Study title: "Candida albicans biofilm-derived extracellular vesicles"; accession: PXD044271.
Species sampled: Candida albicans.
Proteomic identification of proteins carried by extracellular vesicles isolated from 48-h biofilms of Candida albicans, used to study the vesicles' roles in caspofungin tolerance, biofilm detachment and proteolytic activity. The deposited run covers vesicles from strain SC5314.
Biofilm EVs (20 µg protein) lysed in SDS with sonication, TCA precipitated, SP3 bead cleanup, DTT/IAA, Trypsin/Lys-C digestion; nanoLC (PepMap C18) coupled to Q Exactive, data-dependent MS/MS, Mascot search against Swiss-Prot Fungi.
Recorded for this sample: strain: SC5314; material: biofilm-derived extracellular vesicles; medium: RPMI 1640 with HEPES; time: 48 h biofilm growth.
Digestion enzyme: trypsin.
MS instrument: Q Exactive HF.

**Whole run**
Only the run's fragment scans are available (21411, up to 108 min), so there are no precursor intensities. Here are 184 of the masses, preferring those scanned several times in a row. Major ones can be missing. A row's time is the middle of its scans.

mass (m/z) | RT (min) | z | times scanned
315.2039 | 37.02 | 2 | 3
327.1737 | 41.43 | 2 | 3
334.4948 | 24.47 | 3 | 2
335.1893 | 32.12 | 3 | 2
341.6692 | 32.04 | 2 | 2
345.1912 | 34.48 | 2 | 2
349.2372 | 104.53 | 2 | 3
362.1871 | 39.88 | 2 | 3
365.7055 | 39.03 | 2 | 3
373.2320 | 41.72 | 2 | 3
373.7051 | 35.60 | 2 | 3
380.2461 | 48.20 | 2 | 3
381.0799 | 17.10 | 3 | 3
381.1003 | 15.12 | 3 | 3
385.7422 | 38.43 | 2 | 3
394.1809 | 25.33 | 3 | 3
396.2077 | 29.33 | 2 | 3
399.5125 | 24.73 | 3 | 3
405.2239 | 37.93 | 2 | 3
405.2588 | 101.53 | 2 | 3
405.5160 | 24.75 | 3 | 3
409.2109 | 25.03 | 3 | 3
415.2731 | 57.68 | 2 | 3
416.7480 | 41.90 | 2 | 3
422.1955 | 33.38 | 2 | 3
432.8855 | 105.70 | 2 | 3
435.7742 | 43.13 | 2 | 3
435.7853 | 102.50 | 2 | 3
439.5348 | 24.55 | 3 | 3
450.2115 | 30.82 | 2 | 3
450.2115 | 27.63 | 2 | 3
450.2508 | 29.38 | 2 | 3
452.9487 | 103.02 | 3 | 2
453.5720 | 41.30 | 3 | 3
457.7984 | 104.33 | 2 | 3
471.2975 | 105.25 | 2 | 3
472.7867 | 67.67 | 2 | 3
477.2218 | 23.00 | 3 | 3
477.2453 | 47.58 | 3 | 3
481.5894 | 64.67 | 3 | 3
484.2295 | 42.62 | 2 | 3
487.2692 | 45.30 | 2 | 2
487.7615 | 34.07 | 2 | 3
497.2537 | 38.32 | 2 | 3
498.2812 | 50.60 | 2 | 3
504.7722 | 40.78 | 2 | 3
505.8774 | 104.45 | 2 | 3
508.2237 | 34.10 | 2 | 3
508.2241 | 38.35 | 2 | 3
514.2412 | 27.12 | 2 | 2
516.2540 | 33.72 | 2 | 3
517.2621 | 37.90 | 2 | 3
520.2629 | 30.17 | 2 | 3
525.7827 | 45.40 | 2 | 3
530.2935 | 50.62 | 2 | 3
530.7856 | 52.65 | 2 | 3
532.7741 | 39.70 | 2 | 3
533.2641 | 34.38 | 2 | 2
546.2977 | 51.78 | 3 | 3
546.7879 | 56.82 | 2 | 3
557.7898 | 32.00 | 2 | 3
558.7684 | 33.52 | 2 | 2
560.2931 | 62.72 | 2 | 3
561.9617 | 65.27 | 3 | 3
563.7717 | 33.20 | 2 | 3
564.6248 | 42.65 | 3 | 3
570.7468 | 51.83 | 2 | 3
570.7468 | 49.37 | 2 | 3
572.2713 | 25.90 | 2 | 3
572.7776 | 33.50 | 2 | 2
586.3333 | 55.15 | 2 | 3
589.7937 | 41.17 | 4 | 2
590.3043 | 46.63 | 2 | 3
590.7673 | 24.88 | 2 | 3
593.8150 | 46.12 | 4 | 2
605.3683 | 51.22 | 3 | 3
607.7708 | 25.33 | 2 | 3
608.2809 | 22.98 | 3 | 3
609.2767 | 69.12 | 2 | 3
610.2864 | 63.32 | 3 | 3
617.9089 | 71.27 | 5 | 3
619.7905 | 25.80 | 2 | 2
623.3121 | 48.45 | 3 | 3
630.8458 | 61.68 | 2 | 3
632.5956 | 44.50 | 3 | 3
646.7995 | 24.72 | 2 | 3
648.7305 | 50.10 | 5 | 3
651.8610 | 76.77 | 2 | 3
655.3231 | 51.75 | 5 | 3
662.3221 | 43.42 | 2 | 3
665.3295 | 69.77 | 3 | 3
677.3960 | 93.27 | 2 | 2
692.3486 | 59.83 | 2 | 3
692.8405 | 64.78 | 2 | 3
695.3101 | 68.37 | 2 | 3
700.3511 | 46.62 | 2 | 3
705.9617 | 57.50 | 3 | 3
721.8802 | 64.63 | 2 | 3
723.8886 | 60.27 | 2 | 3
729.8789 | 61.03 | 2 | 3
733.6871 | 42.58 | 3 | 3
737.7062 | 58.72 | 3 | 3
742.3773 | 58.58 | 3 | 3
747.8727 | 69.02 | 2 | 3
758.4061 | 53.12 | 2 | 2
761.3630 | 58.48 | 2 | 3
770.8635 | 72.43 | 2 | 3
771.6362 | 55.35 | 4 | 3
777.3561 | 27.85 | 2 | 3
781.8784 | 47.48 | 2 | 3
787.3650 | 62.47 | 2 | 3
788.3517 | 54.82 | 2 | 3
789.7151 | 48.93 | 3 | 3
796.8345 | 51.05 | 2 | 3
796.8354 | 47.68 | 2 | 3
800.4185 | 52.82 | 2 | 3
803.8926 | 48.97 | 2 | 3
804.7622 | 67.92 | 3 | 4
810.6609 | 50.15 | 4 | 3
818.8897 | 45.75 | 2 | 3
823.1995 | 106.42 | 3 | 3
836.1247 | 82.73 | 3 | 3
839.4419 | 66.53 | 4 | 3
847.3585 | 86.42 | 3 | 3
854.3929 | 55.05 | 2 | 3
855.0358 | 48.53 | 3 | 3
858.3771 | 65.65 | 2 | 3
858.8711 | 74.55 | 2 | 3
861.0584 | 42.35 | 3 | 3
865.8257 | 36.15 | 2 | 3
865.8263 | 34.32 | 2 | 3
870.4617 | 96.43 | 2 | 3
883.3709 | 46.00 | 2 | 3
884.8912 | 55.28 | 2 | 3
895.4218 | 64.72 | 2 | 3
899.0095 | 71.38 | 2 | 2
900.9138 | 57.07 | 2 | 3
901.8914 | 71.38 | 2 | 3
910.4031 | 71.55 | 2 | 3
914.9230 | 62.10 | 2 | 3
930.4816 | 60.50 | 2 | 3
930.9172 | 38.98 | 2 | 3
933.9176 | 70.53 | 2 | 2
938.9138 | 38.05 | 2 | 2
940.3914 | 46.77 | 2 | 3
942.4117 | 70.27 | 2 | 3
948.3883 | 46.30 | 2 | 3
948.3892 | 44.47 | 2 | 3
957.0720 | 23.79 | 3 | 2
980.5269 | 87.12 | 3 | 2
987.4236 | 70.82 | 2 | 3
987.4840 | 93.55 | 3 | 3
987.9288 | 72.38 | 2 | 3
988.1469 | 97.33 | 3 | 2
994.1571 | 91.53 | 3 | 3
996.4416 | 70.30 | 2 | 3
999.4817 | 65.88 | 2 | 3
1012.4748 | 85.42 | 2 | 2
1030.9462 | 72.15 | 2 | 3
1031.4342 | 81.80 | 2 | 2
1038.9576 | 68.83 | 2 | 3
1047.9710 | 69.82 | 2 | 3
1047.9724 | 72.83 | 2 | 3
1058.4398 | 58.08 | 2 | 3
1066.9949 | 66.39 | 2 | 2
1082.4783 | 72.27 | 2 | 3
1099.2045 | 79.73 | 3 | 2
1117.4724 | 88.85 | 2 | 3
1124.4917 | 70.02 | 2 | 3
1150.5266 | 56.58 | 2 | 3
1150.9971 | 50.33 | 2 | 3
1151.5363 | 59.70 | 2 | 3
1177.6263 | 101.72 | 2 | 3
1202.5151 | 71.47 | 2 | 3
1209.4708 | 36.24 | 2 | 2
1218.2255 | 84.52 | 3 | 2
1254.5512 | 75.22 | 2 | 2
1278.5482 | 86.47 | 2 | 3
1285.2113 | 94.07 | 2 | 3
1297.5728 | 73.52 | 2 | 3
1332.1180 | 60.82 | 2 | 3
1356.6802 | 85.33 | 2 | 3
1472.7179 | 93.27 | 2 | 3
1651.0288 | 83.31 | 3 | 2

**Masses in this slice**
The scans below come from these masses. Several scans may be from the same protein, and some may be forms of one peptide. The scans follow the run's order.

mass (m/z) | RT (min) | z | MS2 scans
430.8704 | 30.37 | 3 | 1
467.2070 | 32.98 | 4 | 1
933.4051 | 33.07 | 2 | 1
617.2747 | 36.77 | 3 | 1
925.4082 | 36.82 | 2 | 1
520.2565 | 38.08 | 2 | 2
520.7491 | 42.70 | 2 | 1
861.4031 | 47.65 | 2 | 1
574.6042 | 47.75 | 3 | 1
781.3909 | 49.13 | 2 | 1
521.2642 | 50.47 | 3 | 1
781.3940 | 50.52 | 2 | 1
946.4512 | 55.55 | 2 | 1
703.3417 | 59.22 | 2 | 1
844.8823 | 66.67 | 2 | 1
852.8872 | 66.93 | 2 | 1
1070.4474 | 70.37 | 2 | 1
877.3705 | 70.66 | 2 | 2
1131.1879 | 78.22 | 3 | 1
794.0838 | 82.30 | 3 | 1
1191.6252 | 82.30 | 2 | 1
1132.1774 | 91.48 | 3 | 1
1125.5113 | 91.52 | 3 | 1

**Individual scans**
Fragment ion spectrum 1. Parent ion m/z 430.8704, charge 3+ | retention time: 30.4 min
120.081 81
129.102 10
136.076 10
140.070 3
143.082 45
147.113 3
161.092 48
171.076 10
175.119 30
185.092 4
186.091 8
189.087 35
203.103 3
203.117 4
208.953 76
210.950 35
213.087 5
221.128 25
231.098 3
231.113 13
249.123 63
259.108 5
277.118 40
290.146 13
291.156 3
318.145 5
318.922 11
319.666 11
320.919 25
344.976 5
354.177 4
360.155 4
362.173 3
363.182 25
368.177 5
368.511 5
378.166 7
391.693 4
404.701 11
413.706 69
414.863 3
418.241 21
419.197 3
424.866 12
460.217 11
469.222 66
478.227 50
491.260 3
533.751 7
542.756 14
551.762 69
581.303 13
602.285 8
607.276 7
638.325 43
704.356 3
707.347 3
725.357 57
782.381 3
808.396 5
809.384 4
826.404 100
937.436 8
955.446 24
What each peak is:
y7	826.40
F immonium	120.08
y9++	551.76
y7++	413.71
y8-H2O++	469.22
internal TF	249.12
y6	725.36
y8++	478.23
a2	161.09
y5	638.33
internal FE	277.12
b2	189.09
y1	175.12
y6++	363.18
internal TF-CO	221.13
y8	955.45
y3	418.24
y9-H2O++	542.76
y2	290.15
y4	581.30
internal TF-H2O	231.11
precursor-H2O+++	424.87
y7-H2O++	404.70
y5++	319.67
Y immonium	136.08
b2-H2O	171.08
y10++	602.29
y8-H2O	937.44
internal TFE	378.17
internal ET-H2O	213.09
y7-H2O	808.40
y9+++ isotope	368.51
b3-H2O	318.15
y9+++	368.18
internal FE-H2O	259.11
y7-NH3	809.38
internal TFE-H2O	360.16
y6-H2O++	354.18
internal ET	231.10
y6-H2O	707.35
internal ET-CO	203.10
y4++	291.16
Matches: {"STFETSGYKDR": "high"}

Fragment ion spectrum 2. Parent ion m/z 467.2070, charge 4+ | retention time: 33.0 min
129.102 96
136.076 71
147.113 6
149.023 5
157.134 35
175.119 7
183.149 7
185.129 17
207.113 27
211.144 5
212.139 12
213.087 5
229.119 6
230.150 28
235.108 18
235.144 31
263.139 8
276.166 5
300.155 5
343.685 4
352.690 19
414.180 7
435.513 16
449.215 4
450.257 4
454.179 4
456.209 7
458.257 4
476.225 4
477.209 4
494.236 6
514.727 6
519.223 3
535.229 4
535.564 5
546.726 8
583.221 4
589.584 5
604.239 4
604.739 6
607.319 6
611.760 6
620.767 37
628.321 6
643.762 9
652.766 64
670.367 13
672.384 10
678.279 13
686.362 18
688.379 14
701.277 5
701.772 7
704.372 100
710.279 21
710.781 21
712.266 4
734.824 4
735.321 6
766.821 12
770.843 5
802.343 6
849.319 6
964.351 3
What each peak is:
y1-H2O	129.10
Y immonium	136.08
y10++	652.77
y10-CH4SO++	620.77
a2	235.14
y2-CH4SO	230.15
y11++ isotope	710.78
y11++	710.28
y10+++	435.51
y11-CH4SO++	678.28
y12++	766.82
y10-H2O++	643.76
b2	263.14
y8++	546.73
y11-NH3++	701.77
internal DPDK	456.21
y13++	802.34
y6	849.32
y1	147.11
y9++ isotope	604.74
y12-CH4SO++ isotope	735.32
y8-CH4SO++	514.73
internal AID	300.16
y13+++ isotope	535.56
y11-H2O++	701.28
y14+++	589.58
y9++	604.24
y4	583.22
y5	712.27
y13+++	535.23
y12-CH4SO++	734.82
y3	454.18
y7	964.35
y4-CH4SO	519.22
Matches: {"VYAIDPDKDHEEC[+57.0215]M[+15.9949]K": "high"}

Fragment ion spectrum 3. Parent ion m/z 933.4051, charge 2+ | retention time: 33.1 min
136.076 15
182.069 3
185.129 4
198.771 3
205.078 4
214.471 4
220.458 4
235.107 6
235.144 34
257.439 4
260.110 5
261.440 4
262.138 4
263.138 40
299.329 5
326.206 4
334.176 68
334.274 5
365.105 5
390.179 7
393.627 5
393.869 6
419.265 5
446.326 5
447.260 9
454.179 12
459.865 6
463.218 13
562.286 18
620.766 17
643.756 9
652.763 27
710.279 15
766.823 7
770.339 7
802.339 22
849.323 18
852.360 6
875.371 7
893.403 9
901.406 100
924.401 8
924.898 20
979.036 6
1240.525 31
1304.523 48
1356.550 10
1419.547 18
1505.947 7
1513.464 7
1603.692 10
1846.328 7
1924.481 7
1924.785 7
The same neutral mass as scan 2, at another charge and at about the same time. Shared peaks include scan 2's b2, y3, y6, y10++, y11++, y12++ and y13++.
What each peak is:
precursor-CH4SO++	901.41
b3	334.18
y10	1304.52
b2	263.14
a2	235.14
y10-CH4SO	1240.53
y10++	652.76
y13++	802.34
precursor-NH3++	924.90
y6	849.32
y11	1419.55
b5	562.29
y10-CH4SO++	620.77
y11++	710.28
Y immonium	136.08
internal YAID	463.22
y3	454.18
b4	447.26
y10-H2O++	643.76
precursor-H2O++	924.40
y3-CH4SO	390.18
y12++	766.82
y13-CH4SO++	770.34
internal YA	235.11
a4	419.27
internal AI	185.13
Matches: {"VYAIDPDKDHEEC[+57.0215]M[+15.9949]K": "fairly high"}

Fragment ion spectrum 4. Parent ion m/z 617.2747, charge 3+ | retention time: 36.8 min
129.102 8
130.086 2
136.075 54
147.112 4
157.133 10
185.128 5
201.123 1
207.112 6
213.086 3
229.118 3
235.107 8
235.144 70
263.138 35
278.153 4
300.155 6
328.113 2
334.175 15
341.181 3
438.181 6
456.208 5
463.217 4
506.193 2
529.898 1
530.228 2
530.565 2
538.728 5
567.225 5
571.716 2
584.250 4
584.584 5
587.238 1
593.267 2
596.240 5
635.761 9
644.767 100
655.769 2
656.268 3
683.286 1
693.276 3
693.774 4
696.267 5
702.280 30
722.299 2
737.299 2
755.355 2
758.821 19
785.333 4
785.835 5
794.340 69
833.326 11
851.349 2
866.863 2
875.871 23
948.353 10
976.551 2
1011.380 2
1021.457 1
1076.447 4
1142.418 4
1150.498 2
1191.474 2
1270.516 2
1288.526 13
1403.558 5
Compared with scan 3, the neutral mass is about 15.99 Da lighter. Shared peaks include scan 3's b2 and b3. Shifted by that mass, divided by the ion's charge: that scan's y3 to 438.18, y6 to 833.33, y10 to 1288.53, y10++ to 644.77, y11 to 1403.56.
What each peak is:
y10++	644.77
a2	235.14
y13++	794.34
Y immonium	136.08
b2	263.14
y11++	702.28
y14++	875.87
y12++	758.82
b3	334.18
y10	1288.53
y6	833.33
internal AI-CO	157.13
y7	948.35
y10-H2O++	635.76
internal YA	235.11
y1-H2O	129.10
internal AID	300.16
y3	438.18
internal YA-CO	207.11
y13-NH3++	785.84
internal AI	185.13
y8++	538.73
y4	567.23
y14+++ isotope	584.58
internal DPDK	456.21
y5	696.27
y9++	596.24
y11	1403.56
y1	147.11
y13-H2O++	785.33
internal YAID	463.22
y14+++	584.25
y11-H2O++ isotope	693.77
y2	278.15
y8	1076.45
y11-H2O++	693.28
internal PDK	341.18
internal ID	229.12
internal DP	213.09
y1-NH3	130.09
internal DPD	328.11
y14-H2O++	866.86
y10-H2O	1270.52
y13+++ 2nd isotope	530.57
y9	1191.47
y13+++ isotope	530.23
internal PDKDH	593.27
y13+++	529.90
internal ID-CO	201.12
y9-H2O++	587.24
Matches: {"VYAIDPDKDHEEC[+57.0215]MK": "high"}

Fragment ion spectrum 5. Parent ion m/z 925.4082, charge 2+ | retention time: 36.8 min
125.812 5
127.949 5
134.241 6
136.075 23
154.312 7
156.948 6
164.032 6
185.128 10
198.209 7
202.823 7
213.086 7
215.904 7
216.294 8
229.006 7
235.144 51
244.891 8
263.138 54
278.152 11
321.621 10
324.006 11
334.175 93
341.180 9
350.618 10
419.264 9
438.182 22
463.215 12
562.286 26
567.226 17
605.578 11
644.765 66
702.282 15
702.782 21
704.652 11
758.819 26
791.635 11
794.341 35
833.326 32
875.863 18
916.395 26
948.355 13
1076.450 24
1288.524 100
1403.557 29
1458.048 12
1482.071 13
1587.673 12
The same neutral mass as scan 4, in a different charge state and at about the same time. Shared peaks include scan 4's y8, y10, y10++, y11, y11++, y12++, y13++ and y14++.
What each peak is:
y10	1288.52
b3	334.18
y10++	644.77
b2	263.14
a2	235.14
y13++	794.34
y6	833.33
y11	1403.56
y12++	758.82
precursor-H2O++	916.40
b5	562.29
y8	1076.45
Y immonium	136.08
y3	438.18
y11++ isotope	702.78
y14++	875.86
y4	567.23
y11++	702.28
y7	948.36
y13	1587.67
internal YAID	463.22
y2	278.15
internal AI	185.13
internal PDK	341.18
internal DP	213.09
Matches: {"VYAIDPDKDHEEC[+57.0215]MK": "high"}

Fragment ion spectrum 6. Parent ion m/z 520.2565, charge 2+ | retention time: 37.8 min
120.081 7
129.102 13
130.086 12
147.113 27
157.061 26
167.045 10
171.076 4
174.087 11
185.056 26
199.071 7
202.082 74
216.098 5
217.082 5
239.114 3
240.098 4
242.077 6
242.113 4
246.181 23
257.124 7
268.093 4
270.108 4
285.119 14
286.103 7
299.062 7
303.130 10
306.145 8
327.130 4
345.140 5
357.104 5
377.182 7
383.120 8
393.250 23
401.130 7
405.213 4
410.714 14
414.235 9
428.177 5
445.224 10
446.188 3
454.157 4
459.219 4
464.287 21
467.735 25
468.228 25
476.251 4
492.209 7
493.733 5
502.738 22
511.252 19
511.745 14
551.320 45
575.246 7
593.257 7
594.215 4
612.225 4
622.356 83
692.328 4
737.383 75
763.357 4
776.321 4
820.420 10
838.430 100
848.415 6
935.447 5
What each peak is:
y8	838.43
y6	622.36
y7	737.38
b2	202.08
y5	551.32
y1	147.11
b2-NH3	185.06
y9-NH3++	468.23
y9-H2O++	467.74
y2	246.18
y3	393.25
y4	464.29
precursor-H2O++	511.25
y8-H2O++	410.71
precursor-NH3++	511.75
b3-H2O	285.12
y1-H2O	129.10
y1-NH3	130.09
a2	174.09
y8-H2O	820.42
b3	303.13
internal SAF	306.15
b4-NH3	401.13
F immonium	120.08
internal TD-H2O	199.07
internal ASAF	377.18
b3-NH3	286.10
internal NT	216.10
internal TD	217.08
y9-NH3	935.45
internal DASA	345.14
b8-H2O	776.32
internal SAFV	405.21
Matches: {"SNTDASAFVK": "high"}

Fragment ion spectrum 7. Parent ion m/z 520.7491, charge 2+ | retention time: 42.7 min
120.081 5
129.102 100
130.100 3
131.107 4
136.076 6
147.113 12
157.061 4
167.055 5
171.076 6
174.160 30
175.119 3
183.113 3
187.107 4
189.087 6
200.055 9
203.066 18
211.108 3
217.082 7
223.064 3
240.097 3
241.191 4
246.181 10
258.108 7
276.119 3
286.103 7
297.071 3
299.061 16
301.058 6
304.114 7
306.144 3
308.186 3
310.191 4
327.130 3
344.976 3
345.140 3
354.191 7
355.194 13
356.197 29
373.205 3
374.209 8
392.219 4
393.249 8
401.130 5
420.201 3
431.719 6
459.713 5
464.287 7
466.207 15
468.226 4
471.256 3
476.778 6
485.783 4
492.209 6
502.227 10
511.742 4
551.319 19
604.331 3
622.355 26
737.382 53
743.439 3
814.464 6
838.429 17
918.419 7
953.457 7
Compared with scan 6, the neutral mass is about 0.99 Da heavier. Recurring here: that scan's y1, y2, y3, y4, y5, y6, y7 and y8. Moved by the same mass: that scan's b2 to 203.07, b3 to 304.11.
What each peak is:
y1-H2O	129.10
y7	737.38
y6	622.36
y5	551.32
b2	203.07
y8	838.43
y1	147.11
y2	246.18
y3	393.25
b3	304.11
y9	953.46
y4	464.29
b3-H2O	286.10
b4-H2O	401.13
F immonium	120.08
y9-H2O++	468.23
precursor-H2O++	511.74
a3	276.12
internal DASA	345.14
internal SAF	306.14
Matches: {"SN[+0.9840]TDASAFVK": "high"}

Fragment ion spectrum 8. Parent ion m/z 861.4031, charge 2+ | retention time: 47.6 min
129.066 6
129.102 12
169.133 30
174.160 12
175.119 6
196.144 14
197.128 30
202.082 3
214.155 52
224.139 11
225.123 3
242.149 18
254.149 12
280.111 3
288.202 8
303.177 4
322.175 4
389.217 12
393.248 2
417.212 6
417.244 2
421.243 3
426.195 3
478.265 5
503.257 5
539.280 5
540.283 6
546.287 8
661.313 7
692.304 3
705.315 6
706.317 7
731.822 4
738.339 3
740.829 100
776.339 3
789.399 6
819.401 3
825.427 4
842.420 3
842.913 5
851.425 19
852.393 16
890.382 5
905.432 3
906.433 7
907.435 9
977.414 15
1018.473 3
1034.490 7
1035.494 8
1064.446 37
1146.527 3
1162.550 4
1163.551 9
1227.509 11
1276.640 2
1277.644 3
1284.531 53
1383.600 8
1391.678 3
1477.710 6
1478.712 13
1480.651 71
What each peak is:
y13++	740.83
y13	1480.65
y11	1284.53
a2	214.16
y9	1064.45
internal PV	197.13
internal PV-CO	169.13
b2	242.15
precursor-H2O++	852.39
y8	977.41
internal PVG	254.15
y10	1227.51
b2-H2O	224.14
y4	546.29
y12	1383.60
y2	288.20
y5	661.31
y1	175.12
internal PVGY	417.21
y7	890.38
b5-NH3	478.27
y13-H2O++	731.82
b3-NH3	322.18
y6	776.34
b2-NH3	225.12
internal SN	202.08
b4-NH3	421.24
y12++	692.30
y3	417.24
Matches: {"QIPVGYSSNDDEEIR": "high"}

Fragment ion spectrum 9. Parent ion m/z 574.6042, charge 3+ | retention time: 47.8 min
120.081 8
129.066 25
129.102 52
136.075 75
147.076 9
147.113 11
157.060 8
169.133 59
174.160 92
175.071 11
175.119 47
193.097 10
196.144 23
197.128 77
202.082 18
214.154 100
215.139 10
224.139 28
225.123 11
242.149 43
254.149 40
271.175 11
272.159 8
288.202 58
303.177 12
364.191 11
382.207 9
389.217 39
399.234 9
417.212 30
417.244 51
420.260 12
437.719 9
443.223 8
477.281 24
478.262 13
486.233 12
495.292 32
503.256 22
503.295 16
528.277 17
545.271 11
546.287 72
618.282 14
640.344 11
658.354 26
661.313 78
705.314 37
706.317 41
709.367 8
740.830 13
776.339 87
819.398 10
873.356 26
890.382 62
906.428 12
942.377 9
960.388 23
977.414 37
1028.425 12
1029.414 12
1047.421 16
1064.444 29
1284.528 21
The same neutral mass as scan 8, at another charge and at about the same time. Recurring here: that scan's y4, y5, y6, y7, y8, y9, y11 and y13++.
What each peak is:
a2	214.15
y6	776.34
y5	661.31
internal PV	197.13
Y immonium	136.08
y4	546.29
y7	890.38
internal PV-CO	169.13
y2	288.20
y3	417.24
y1	175.12
b2	242.15
internal PVG	254.15
y8	977.41
b5	495.29
internal PVGY	417.21
y9	1064.44
b2-H2O	224.14
y7-NH3	873.36
b6	658.35
b5-H2O	477.28
y8-NH3	960.39
y11	1284.53
internal SN	202.08
y4-H2O	528.28
y9-NH3	1047.42
y13++	740.83
b5-NH3	478.26
b4-H2O	420.26
y2-NH3	271.18
b2-NH3	225.12
b6-H2O	640.34
internal SS	175.07
internal SS-CO	147.08
y3-H2O	399.23
internal SS-H2O	157.06
Matches: {"QIPVGYSSNDDEEIR": "high"}

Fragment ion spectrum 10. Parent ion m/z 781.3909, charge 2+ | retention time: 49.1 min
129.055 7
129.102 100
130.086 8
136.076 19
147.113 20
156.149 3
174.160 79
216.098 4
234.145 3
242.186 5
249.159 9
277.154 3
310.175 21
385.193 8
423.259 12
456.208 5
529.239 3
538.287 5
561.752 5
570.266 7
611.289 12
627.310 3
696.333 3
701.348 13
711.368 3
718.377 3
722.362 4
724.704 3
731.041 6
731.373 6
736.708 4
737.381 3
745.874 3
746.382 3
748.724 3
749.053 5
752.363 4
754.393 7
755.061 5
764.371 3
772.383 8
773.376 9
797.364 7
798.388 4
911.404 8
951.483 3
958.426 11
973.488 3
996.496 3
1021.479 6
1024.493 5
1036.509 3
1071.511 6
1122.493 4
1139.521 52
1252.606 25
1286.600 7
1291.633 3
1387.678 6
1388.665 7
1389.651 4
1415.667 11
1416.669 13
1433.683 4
What each peak is:
y1-H2O	129.10
b9	1139.52
b10	1252.61
y2	310.18
y1	147.11
Y immonium	136.08
b11 isotope	1416.67
y3	423.26
b5	611.29
b11	1415.67
internal LY-CO	249.16
b3	385.19
b7	911.40
precursor-H2O++	772.38
y1-NH3	130.09
b9++	570.27
b6	797.36
a11	1387.68
y4	538.29
b8	1024.49
b7++	456.21
b9-NH3++	561.75
b9-NH3	1122.49
y7	951.48
y10	1291.63
a8	996.50
internal WNLD	529.24
internal LY	277.15
Matches: {"RNNPEWNLDLYK": "high"}

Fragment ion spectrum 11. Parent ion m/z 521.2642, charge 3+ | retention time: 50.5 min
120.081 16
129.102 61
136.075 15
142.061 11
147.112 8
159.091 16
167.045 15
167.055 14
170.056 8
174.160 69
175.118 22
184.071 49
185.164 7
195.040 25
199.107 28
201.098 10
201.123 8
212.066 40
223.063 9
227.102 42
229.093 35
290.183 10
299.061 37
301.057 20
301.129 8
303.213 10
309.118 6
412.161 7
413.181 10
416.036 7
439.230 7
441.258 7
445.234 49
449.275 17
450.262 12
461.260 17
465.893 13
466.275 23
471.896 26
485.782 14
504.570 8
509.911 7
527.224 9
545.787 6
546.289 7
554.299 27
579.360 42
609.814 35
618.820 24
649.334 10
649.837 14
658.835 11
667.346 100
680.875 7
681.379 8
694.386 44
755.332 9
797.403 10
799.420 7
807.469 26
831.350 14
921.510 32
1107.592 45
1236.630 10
What each peak is:
y10++	667.35
y10+++	445.23
y8	1107.59
y5	694.39
internal PE	227.10
y4	579.36
b2-NH3	212.07
b2	229.09
y9-H2O++	609.81
y7	921.51
internal PE-CO	199.11
y8++	554.30
y6	807.47
y9++	618.82
y3	466.28
y1	175.12
y7++	461.26
W immonium	159.09
Y immonium	136.08
y10-NH3++	658.84
y9	1236.63
y4++	290.18
internal PEW	413.18
y2	303.21
a2	201.10
internal NPEW	527.22
internal PEWNLD	755.33
internal WN	301.13
y8-NH3++ isotope	546.29
y8-NH3++	545.79
b3-NH3	309.12
Matches: {"NNPEWNLDLYKR": "high"}

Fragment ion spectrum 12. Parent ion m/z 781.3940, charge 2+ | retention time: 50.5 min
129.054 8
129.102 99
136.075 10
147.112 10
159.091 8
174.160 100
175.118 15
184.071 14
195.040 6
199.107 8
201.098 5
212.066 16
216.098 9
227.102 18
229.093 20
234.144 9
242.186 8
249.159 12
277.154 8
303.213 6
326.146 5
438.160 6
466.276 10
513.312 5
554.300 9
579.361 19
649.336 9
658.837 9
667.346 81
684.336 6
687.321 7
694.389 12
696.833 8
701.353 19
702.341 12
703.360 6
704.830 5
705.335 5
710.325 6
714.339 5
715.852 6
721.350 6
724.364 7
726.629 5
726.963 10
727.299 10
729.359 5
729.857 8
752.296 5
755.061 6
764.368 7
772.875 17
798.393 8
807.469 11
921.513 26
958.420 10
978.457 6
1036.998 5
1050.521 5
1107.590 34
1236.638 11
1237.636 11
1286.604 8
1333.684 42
Same neutral mass as scan 11, in a different charge state and at about the same time. The peaks in common include scan 11's y4, y5, y6, y7, y8, y8++, y9 and y10++.
What each peak is:
y10++	667.35
y10	1333.68
y8	1107.59
y7	921.51
b2	229.09
y4	579.36
internal PE	227.10
precursor-NH3++	772.88
b2-NH3	212.07
y1	175.12
internal LY-CO	249.16
y5	694.39
y9 isotope	1237.64
y9	1236.64
y6	807.47
y3	466.28
Y immonium	136.08
y10-NH3++	658.84
y8++	554.30
internal PE-CO	199.11
internal LY	277.15
W immonium	159.09
y11++	724.36
y2	303.21
y11-NH3++	715.85
b4-NH3	438.16
a2	201.10
b3	326.15
Matches: {"NNPEWNLDLYKR": "high"}

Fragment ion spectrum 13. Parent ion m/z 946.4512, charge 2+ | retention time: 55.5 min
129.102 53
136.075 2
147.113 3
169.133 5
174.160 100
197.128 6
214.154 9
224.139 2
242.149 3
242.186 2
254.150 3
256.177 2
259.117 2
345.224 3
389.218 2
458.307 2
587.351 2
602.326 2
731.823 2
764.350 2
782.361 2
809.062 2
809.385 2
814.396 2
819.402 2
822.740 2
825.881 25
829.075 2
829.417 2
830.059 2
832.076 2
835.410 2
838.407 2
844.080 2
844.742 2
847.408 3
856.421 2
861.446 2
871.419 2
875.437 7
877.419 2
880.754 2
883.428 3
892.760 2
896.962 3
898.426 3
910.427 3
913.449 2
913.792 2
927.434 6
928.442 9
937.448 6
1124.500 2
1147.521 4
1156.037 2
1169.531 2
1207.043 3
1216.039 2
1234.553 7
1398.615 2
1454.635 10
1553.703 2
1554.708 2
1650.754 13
Against scan 8, this peptide measures about 170.10 Da heavier. The peaks in common include that scan's b2. Moved by the same mass: scan 8's y1 to 345.22 (y3 here), y2 to 458.31 (y4 here), y3 to 587.35 (y5 here), y8 to 1147.52 (y10 here), y9 to 1234.55 (y11 here).
What each peak is:
y15++	825.88
y15	1650.75
y13	1454.64
a2	214.15
b9-H2O	928.44
y11	1234.55
precursor-H2O++	937.45
y10	1147.52
internal PVG	254.15
b2	242.15
y3	345.22
y14 isotope	1554.71
b2-H2O	224.14
y4	458.31
y14	1553.70
Y immonium	136.08
y5	587.35
Matches: {"QIPVGYSSNDDEEIRVA": "high"}

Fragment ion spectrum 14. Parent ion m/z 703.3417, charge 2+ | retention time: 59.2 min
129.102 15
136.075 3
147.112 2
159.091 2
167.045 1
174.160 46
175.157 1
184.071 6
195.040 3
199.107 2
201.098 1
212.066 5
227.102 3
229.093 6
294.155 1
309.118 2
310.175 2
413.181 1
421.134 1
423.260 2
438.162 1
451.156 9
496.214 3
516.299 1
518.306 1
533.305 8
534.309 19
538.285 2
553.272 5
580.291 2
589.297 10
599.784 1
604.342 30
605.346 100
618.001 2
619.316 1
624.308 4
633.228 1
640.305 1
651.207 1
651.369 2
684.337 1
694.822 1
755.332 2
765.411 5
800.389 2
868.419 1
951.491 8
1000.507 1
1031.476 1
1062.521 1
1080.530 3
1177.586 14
Compared with scan 10, this peptide measures about 156.10 Da lighter. The peaks in common include scan 10's y1, y2, y3, y4 and y7. Moved by the same mass: that scan's b3 to 229.09 (b2 here).
What each peak is:
y1-H2O	129.10
y9	1177.59
y9++	589.30
y7	951.49
b2	229.09
b2-NH3	212.07
y6	765.41
y8	1080.53
Y immonium	136.08
y4	538.29
y2	310.18
y5	651.37
y3	423.26
y1	147.11
W immonium	159.09
internal PEWNLD	755.33
b3-NH3	309.12
y9-H2O++	580.29
a2	201.10
precursor-NH3++	694.82
b4-NH3	438.16
internal PEWNL	640.31
internal PEW	413.18
y8-H2O	1062.52
Matches: {"NNPEWNLDLYK": "high"}

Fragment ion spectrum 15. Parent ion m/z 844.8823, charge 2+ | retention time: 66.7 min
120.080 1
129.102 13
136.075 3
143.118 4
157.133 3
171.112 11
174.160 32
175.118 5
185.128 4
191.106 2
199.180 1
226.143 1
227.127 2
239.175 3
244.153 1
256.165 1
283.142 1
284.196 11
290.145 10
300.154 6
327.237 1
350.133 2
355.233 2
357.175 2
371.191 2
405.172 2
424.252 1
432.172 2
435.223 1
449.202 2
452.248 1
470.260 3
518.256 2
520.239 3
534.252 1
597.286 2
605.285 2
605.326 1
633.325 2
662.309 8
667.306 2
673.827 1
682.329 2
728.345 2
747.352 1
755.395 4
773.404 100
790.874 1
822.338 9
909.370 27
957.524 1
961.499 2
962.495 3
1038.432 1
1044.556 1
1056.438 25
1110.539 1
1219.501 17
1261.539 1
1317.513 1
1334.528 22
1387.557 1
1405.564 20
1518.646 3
What each peak is:
y8	909.37
y9	1056.44
y11	1334.53
y12	1405.56
y10	1219.50
b3	284.20
b2	171.11
y2	290.15
y7	822.34
y6	662.31
internal IAD	300.15
y1	175.12
internal AI	185.13
a2	143.12
y13	1518.65
Y immonium	136.08
internal AI-CO	157.13
b5	470.26
y3	405.17
internal ADY	350.13
b4	355.23
y5	605.29
internal AIAD	371.19
y4	518.26
b6	633.33
a6	605.33
internal AIA	256.17
F immonium	120.08
y9-H2O	1038.43
b5-H2O	452.25
a4	327.24
y12-H2O	1387.56
Matches: {"VAIADYFSC[+57.0215]GSLDDR": "high"}

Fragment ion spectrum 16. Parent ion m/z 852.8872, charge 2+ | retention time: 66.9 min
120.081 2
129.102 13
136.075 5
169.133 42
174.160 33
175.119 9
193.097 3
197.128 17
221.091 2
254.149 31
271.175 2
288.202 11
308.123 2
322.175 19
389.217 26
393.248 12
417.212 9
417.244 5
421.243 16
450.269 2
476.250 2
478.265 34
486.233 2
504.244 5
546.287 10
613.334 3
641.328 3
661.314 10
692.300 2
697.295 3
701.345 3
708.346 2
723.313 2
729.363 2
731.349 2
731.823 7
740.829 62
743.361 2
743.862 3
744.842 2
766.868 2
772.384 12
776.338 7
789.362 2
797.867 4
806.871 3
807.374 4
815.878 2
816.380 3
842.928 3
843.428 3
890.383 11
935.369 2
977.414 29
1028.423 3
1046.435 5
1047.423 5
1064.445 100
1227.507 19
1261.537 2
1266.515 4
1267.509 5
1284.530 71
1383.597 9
Relative to scan 9, the neutral mass is about 17.03 Da lighter. The peaks in common include scan 9's y4, y5, y6, y7, y8, y9, y11 and y13++. Shifted by that mass: that scan's b5 to 478.27, b6 to 641.33.
What each peak is:
y9	1064.45
y11	1284.53
y13++	740.83
b5	478.27
internal PVG	254.15
y8	977.41
y10	1227.51
b3	322.18
a2	197.13
b4	421.24
a4	393.25
y7	890.38
y2	288.20
y4	546.29
y5	661.31
y1	175.12
internal PVGY	417.21
y12	1383.60
y6	776.34
y13-H2O++	731.82
y3	417.24
y11-NH3	1267.51
internal PVGYS	504.24
y9-H2O	1046.44
Y immonium	136.08
y9-NH3	1047.42
y11-H2O	1266.52
b6	641.33
internal GY-CO	193.10
a6	613.33
internal GYS	308.12
y2-NH3	271.18
a5	450.27
internal GY	221.09
y12++	692.30
Matches: {"[-17.0265]-QIPVGYSSNDDEEIR": "high"}

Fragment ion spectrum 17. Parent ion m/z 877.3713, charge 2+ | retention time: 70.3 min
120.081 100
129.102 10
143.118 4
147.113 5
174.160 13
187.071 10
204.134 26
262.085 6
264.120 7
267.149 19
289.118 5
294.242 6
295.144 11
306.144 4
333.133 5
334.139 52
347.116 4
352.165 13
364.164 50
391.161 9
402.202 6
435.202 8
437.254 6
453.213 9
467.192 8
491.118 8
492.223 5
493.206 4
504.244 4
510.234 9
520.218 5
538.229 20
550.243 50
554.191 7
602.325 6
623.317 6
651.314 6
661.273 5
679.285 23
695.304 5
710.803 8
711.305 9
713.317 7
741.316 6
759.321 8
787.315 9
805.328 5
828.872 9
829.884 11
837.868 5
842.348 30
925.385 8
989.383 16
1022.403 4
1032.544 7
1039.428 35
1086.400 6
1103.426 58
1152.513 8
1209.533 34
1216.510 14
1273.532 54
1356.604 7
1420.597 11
What each peak is:
F immonium	120.08
y8	1103.43
y10	1273.53
b3	334.14
y3	364.16
y4	550.24
y8-CH4SO	1039.43
y10-CH4SO	1209.53
y6	842.35
y2	204.13
y5	679.29
b5	538.23
internal FF-CO	267.15
y7	989.38
y9	1216.51
internal FFG	352.17
internal FF	295.14
y11	1420.60
b2	187.07
y1-H2O	129.10
a5	510.23
y11++ isotope	711.31
internal DFFG	467.19
y7-CH4SO	925.39
y11++	710.80
y9-CH4SO	1152.51
y11-CH4SO	1356.60
internal NM[+15.9949]YE	554.19
a6	623.32
internal NM[+15.9949]	262.09
b6	651.31
y8-NH3	1086.40
y5-H2O	661.27
b5-H2O	520.22
y1	147.11
a3	306.14
internal WC[+57.0215]	347.12
Matches: {"ADFFGINM[+15.9949]YEWC[+57.0215]GK": "high"}

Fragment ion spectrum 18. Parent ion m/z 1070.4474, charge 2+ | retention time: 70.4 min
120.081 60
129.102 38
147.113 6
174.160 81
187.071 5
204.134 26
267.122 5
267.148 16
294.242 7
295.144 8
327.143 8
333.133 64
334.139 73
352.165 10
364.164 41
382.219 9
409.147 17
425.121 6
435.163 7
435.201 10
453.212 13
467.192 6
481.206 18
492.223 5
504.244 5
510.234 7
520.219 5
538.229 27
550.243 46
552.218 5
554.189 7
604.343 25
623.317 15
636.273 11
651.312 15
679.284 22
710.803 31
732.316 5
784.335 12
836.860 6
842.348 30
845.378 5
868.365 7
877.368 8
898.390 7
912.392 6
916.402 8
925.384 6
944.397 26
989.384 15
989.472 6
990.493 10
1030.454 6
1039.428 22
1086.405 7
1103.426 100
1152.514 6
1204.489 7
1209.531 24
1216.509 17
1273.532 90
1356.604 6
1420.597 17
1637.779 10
Relative to scan 17, this peptide measures about 386.15 Da heavier. Recurring here: scan 17's y5, y6, y7, y8, y9, y10, y11 and y11++.
What each peak is:
y8	1103.43
y10	1273.53
internal ADF	334.14
F immonium	120.08
y4	550.24
y3	364.16
y1-H2O	129.10
y11++	710.80
y6	842.35
internal INM[+15.9949]Y	538.23
y2	204.13
y10-CH4SO	1209.53
y5	679.28
y8-CH4SO	1039.43
internal ADFF	481.21
y9	1216.51
y11	1420.60
internal FF-CO	267.15
y7	989.38
y12++	784.34
internal FFG	352.17
internal FF	295.14
y14++	877.37
b9-H2O++	510.23
internal NM[+15.9949]YE	554.19
y14-H2O++	868.37
y8-NH3	1086.41
internal DFFG	467.19
y1	147.11
y7-CH4SO	925.38
y11-CH4SO	1356.60
y9-CH4SO	1152.51
internal AD	187.07
y8-CH4SO++	520.22
y8++	552.22
Matches: {"DDRADFFGINM[+15.9949]YEWC[+57.0215]GK": "high"}

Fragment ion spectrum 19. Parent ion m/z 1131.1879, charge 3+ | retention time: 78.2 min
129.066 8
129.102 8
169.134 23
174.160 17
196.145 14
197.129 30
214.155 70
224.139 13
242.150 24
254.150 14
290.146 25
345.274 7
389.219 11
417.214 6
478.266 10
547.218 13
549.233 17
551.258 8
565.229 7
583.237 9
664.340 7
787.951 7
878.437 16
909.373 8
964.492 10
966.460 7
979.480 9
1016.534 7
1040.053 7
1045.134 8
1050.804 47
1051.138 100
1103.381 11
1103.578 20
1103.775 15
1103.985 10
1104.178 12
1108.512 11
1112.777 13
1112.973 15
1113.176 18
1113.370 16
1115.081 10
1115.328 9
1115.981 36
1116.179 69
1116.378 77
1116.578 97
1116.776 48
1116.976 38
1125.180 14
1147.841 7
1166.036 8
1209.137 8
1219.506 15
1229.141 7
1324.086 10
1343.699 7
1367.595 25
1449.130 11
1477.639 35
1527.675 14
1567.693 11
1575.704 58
Compared with scan 15, this peptide measures about 1702.79 Da heavier. Shared peaks include that scan's y2, y8 and y10.
What each peak is:
y28+++ isotope	1051.14
a2	214.16
y28++	1575.70
y28+++	1050.80
y26++	1477.64
y24++	1367.60
y2	290.15
b2	242.15
y10	1219.51
precursor-H2O+++	1125.18
internal PVG	254.15
b2-H2O	224.14
y25++	1449.13
y19++	1108.51
b5-NH3	478.27
y23++	1324.09
y17++	979.48
y8	909.37
y20++	1166.04
internal PVGY	417.21
Matches: {"QIPVGYSSNDDEEIRVAIADYFSC[+57.0215]GSLDDR": "fairly high"}

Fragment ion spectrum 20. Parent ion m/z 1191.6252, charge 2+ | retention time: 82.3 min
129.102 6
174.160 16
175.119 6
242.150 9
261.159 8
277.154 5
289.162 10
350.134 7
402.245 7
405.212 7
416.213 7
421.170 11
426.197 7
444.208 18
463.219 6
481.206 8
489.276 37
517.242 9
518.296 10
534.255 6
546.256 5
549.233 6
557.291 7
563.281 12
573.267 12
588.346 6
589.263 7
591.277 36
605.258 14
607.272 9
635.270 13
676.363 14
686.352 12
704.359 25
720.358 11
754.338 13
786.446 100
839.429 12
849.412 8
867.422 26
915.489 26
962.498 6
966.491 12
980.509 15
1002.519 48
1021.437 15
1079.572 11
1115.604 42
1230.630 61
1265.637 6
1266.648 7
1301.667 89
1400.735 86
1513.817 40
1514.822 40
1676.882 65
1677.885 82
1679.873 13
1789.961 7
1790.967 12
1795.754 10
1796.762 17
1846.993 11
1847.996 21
What each peak is:
y7	786.45
y12	1301.67
y13	1400.74
y15 isotope	1677.89
y15	1676.88
y11	1230.63
y9	1002.52
y10	1115.60
y14 isotope	1514.82
y14	1513.82
y4	489.28
b6	591.28
b8	867.42
y8	915.49
b7	704.36
y17 isotope	1848.00
b9	980.51
a7	676.36
y16 isotope	1790.97
a6	563.28
a8	839.43
b7-H2O	686.35
b6-H2O	573.27
internal FSDA	421.17
y17	1846.99
b10	1079.57
y2	289.16
internal AGI	242.15
b8-H2O	849.41
b2	261.16
y16	1789.96
internal FSD	350.13
internal AGIY	405.21
y3	402.25
b12 isotope	1266.65
y5	588.35
b12	1265.64
b9-H2O	962.50
b5	534.26
b4	463.22
y1	175.12
internal IY	277.15
Matches: {"IFSDAGIYIVADLSEPTVSINR isolated at M+2": "high"}

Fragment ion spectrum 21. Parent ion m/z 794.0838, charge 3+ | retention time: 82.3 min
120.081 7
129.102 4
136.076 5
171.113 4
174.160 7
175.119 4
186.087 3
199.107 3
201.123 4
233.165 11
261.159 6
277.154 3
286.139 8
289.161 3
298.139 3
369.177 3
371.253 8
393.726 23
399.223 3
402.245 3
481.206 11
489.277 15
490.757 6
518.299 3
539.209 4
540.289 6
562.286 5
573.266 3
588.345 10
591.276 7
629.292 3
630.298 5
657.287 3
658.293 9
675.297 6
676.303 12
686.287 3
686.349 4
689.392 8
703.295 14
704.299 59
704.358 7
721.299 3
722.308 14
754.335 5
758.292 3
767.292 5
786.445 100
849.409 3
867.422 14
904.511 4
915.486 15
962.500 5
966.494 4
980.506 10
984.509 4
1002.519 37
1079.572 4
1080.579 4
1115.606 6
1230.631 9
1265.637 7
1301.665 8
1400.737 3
What each peak is:
y7	786.45
y9	1002.52
y7++	393.73
y8	915.49
y4	489.28
b8	867.42
a2	233.17
y5	588.35
b9	980.51
y11	1230.63
y12	1301.67
internal VAD	286.14
y6	689.39
b12	1265.64
b6	591.28
F immonium	120.08
b7	704.36
y10	1115.61
b2	261.16
b9-H2O	962.50
Y immonium	136.08
internal LS	201.12
y9-H2O	984.51
b10 isotope	1080.58
b10	1079.57
b7-H2O	686.35
y1	175.12
internal GI	171.11
internal IVAD	399.22
internal PT	199.11
b8-H2O	849.41
internal IY	277.15
y13	1400.74
y2	289.16
y3	402.25
b6-H2O	573.27
Matches: {"IFSDAGIYIVADLSEPTVSINR": "high"}

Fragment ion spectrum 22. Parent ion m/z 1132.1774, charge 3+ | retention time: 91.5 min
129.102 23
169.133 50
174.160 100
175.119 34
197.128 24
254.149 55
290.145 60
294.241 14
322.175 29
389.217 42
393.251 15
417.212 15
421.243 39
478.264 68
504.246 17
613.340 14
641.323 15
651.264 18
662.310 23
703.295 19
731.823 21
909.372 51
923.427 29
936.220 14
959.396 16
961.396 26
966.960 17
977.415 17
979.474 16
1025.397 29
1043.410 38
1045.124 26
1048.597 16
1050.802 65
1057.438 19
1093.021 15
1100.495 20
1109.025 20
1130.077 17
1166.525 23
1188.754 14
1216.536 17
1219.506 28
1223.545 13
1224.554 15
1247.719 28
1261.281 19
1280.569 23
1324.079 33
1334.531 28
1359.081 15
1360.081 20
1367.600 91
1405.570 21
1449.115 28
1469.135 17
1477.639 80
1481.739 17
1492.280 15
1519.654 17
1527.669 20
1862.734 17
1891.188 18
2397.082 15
What each peak is:
y24++	1367.60
y26++	1477.64
b5-H2O	478.26
y28+++	1050.80
y2	290.15
internal PVG	254.15
y8	909.37
internal PV-CO	169.13
b4-H2O	421.24
y1	175.12
y23++	1324.08
b3-H2O	322.18
y10	1219.51
y11	1334.53
internal PV	197.13
y6	662.31
y22++	1280.57
y12	1405.57
internal PVGYS	504.25
y26-NH3++	1469.14
y17++	979.47
b6-H2O	641.32
y24-NH3++	1359.08
internal PVGY	417.21
y21++	1223.55
Matches: {"Q[+0.9840]IPVGYSSNDDEEIRVAIADYFSC[+57.0215]GSLDDR isolated at M+2": "fairly high"}

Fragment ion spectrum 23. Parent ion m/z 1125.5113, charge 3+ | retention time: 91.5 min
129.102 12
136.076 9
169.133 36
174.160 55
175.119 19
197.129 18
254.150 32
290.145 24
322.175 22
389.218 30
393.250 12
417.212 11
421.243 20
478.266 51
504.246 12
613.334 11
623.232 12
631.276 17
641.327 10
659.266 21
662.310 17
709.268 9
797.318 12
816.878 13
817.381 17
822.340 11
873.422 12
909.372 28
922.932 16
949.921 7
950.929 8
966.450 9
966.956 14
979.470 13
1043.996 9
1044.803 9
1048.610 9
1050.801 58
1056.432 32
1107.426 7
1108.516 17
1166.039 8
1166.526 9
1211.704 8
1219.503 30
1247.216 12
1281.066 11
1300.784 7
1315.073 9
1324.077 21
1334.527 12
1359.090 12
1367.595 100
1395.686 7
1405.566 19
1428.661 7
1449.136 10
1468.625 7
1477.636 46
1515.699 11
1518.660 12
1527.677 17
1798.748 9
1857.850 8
Compared with scan 19, the neutral mass is about 17.03 Da lighter. Recurring here: scan 19's y17++, y19++, y20++, y23++, y24++, y25++, y26++ and y28+++.
What each peak is:
y24++	1367.60
y28+++	1050.80
b5	478.27
y26++	1477.64
y9	1056.43
internal PVG	254.15
y10	1219.50
y8	909.37
y2	290.15
b3	322.18
y23++	1324.08
b4	421.24
y12	1405.57
y1	175.12
a2	197.13
y19++	1108.52
y6	662.31
y16++	922.93
y17++	979.47
y11	1334.53
internal PVGYS	504.25
y13	1518.66
y24-NH3++	1359.09
a4	393.25
internal PVGY	417.21
y7	822.34
a6	613.33
b6	641.33
y25++	1449.14
y23-H2O++	1315.07
Y immonium	136.08
y18++	1044.00
y20++	1166.04
y26-H2O++	1468.63
Matches: {"[-17.0265]-QIPVGYSSNDDEEIRVAIADYFSC[+57.0215]GSLDDR": "high"}

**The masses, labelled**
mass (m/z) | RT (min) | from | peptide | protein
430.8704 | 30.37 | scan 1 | STFETSGYKDR | PHR1
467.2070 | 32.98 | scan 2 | VYAIDPDKDHEEC[+57.0215]M[+15.9949]K | PHR1
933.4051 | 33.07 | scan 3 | VYAIDPDKDHEEC[+57.0215]M[+15.9949]K | PHR1
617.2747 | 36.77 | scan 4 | VYAIDPDKDHEEC[+57.0215]MK | PHR1
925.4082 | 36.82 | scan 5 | VYAIDPDKDHEEC[+57.0215]MK | PHR1
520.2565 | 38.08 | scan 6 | SNTDASAFVK | PHR1 (or a close relative)
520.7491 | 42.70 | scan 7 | SN[+0.9840]TDASAFVK | PHR1 (or a close relative)
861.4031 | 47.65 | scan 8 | QIPVGYSSNDDEEIR | PHR1
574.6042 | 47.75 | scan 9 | QIPVGYSSNDDEEIR | PHR1
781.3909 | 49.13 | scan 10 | RNNPEWNLDLYK | PHR1
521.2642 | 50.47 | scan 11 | NNPEWNLDLYKR | PHR1
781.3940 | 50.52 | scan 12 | NNPEWNLDLYKR | PHR1
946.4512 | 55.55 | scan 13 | QIPVGYSSNDDEEIRVA | PHR1
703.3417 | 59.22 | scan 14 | NNPEWNLDLYK | PHR1
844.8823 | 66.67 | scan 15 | VAIADYFSC[+57.0215]GSLDDR | PHR1
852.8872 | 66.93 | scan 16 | [-17.0265]-QIPVGYSSNDDEEIR | PHR1
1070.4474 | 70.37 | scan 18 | DDRADFFGINM[+15.9949]YEWC[+57.0215]GK | PHR1
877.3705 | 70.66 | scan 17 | ADFFGINM[+15.9949]YEWC[+57.0215]GK | PHR1
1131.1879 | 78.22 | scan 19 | QIPVGYSSNDDEEIRVAIADYFSC[+57.0215]GSLDDR | PHR1
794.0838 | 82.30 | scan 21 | IFSDAGIYIVADLSEPTVSINR | PHR1
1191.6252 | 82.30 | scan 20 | IFSDAGIYIVADLSEPTVSINR isolated at M+2 | PHR1
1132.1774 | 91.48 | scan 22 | Q[+0.9840]IPVGYSSNDDEEIRVAIADYFSC[+57.0215]GSLDDR isolated at M+2 | PHR1
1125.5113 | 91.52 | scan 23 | [-17.0265]-QIPVGYSSNDDEEIRVAIADYFSC[+57.0215]GSLDDR | PHR1

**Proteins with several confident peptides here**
- Scans 1, 2, 3, 4, 5, 6, 7, 8, 9, 10, 11, 12, 13, 14, 15, 16, 17, 18, 19, 20, 21, 22 and 23: 13 peptides of pH-responsive protein 1 (PHR1, P43076). These scans cover residues 99-147, 175-184 and 201-255 of its 548 residues. 1 of the peptides could also come from a close relative.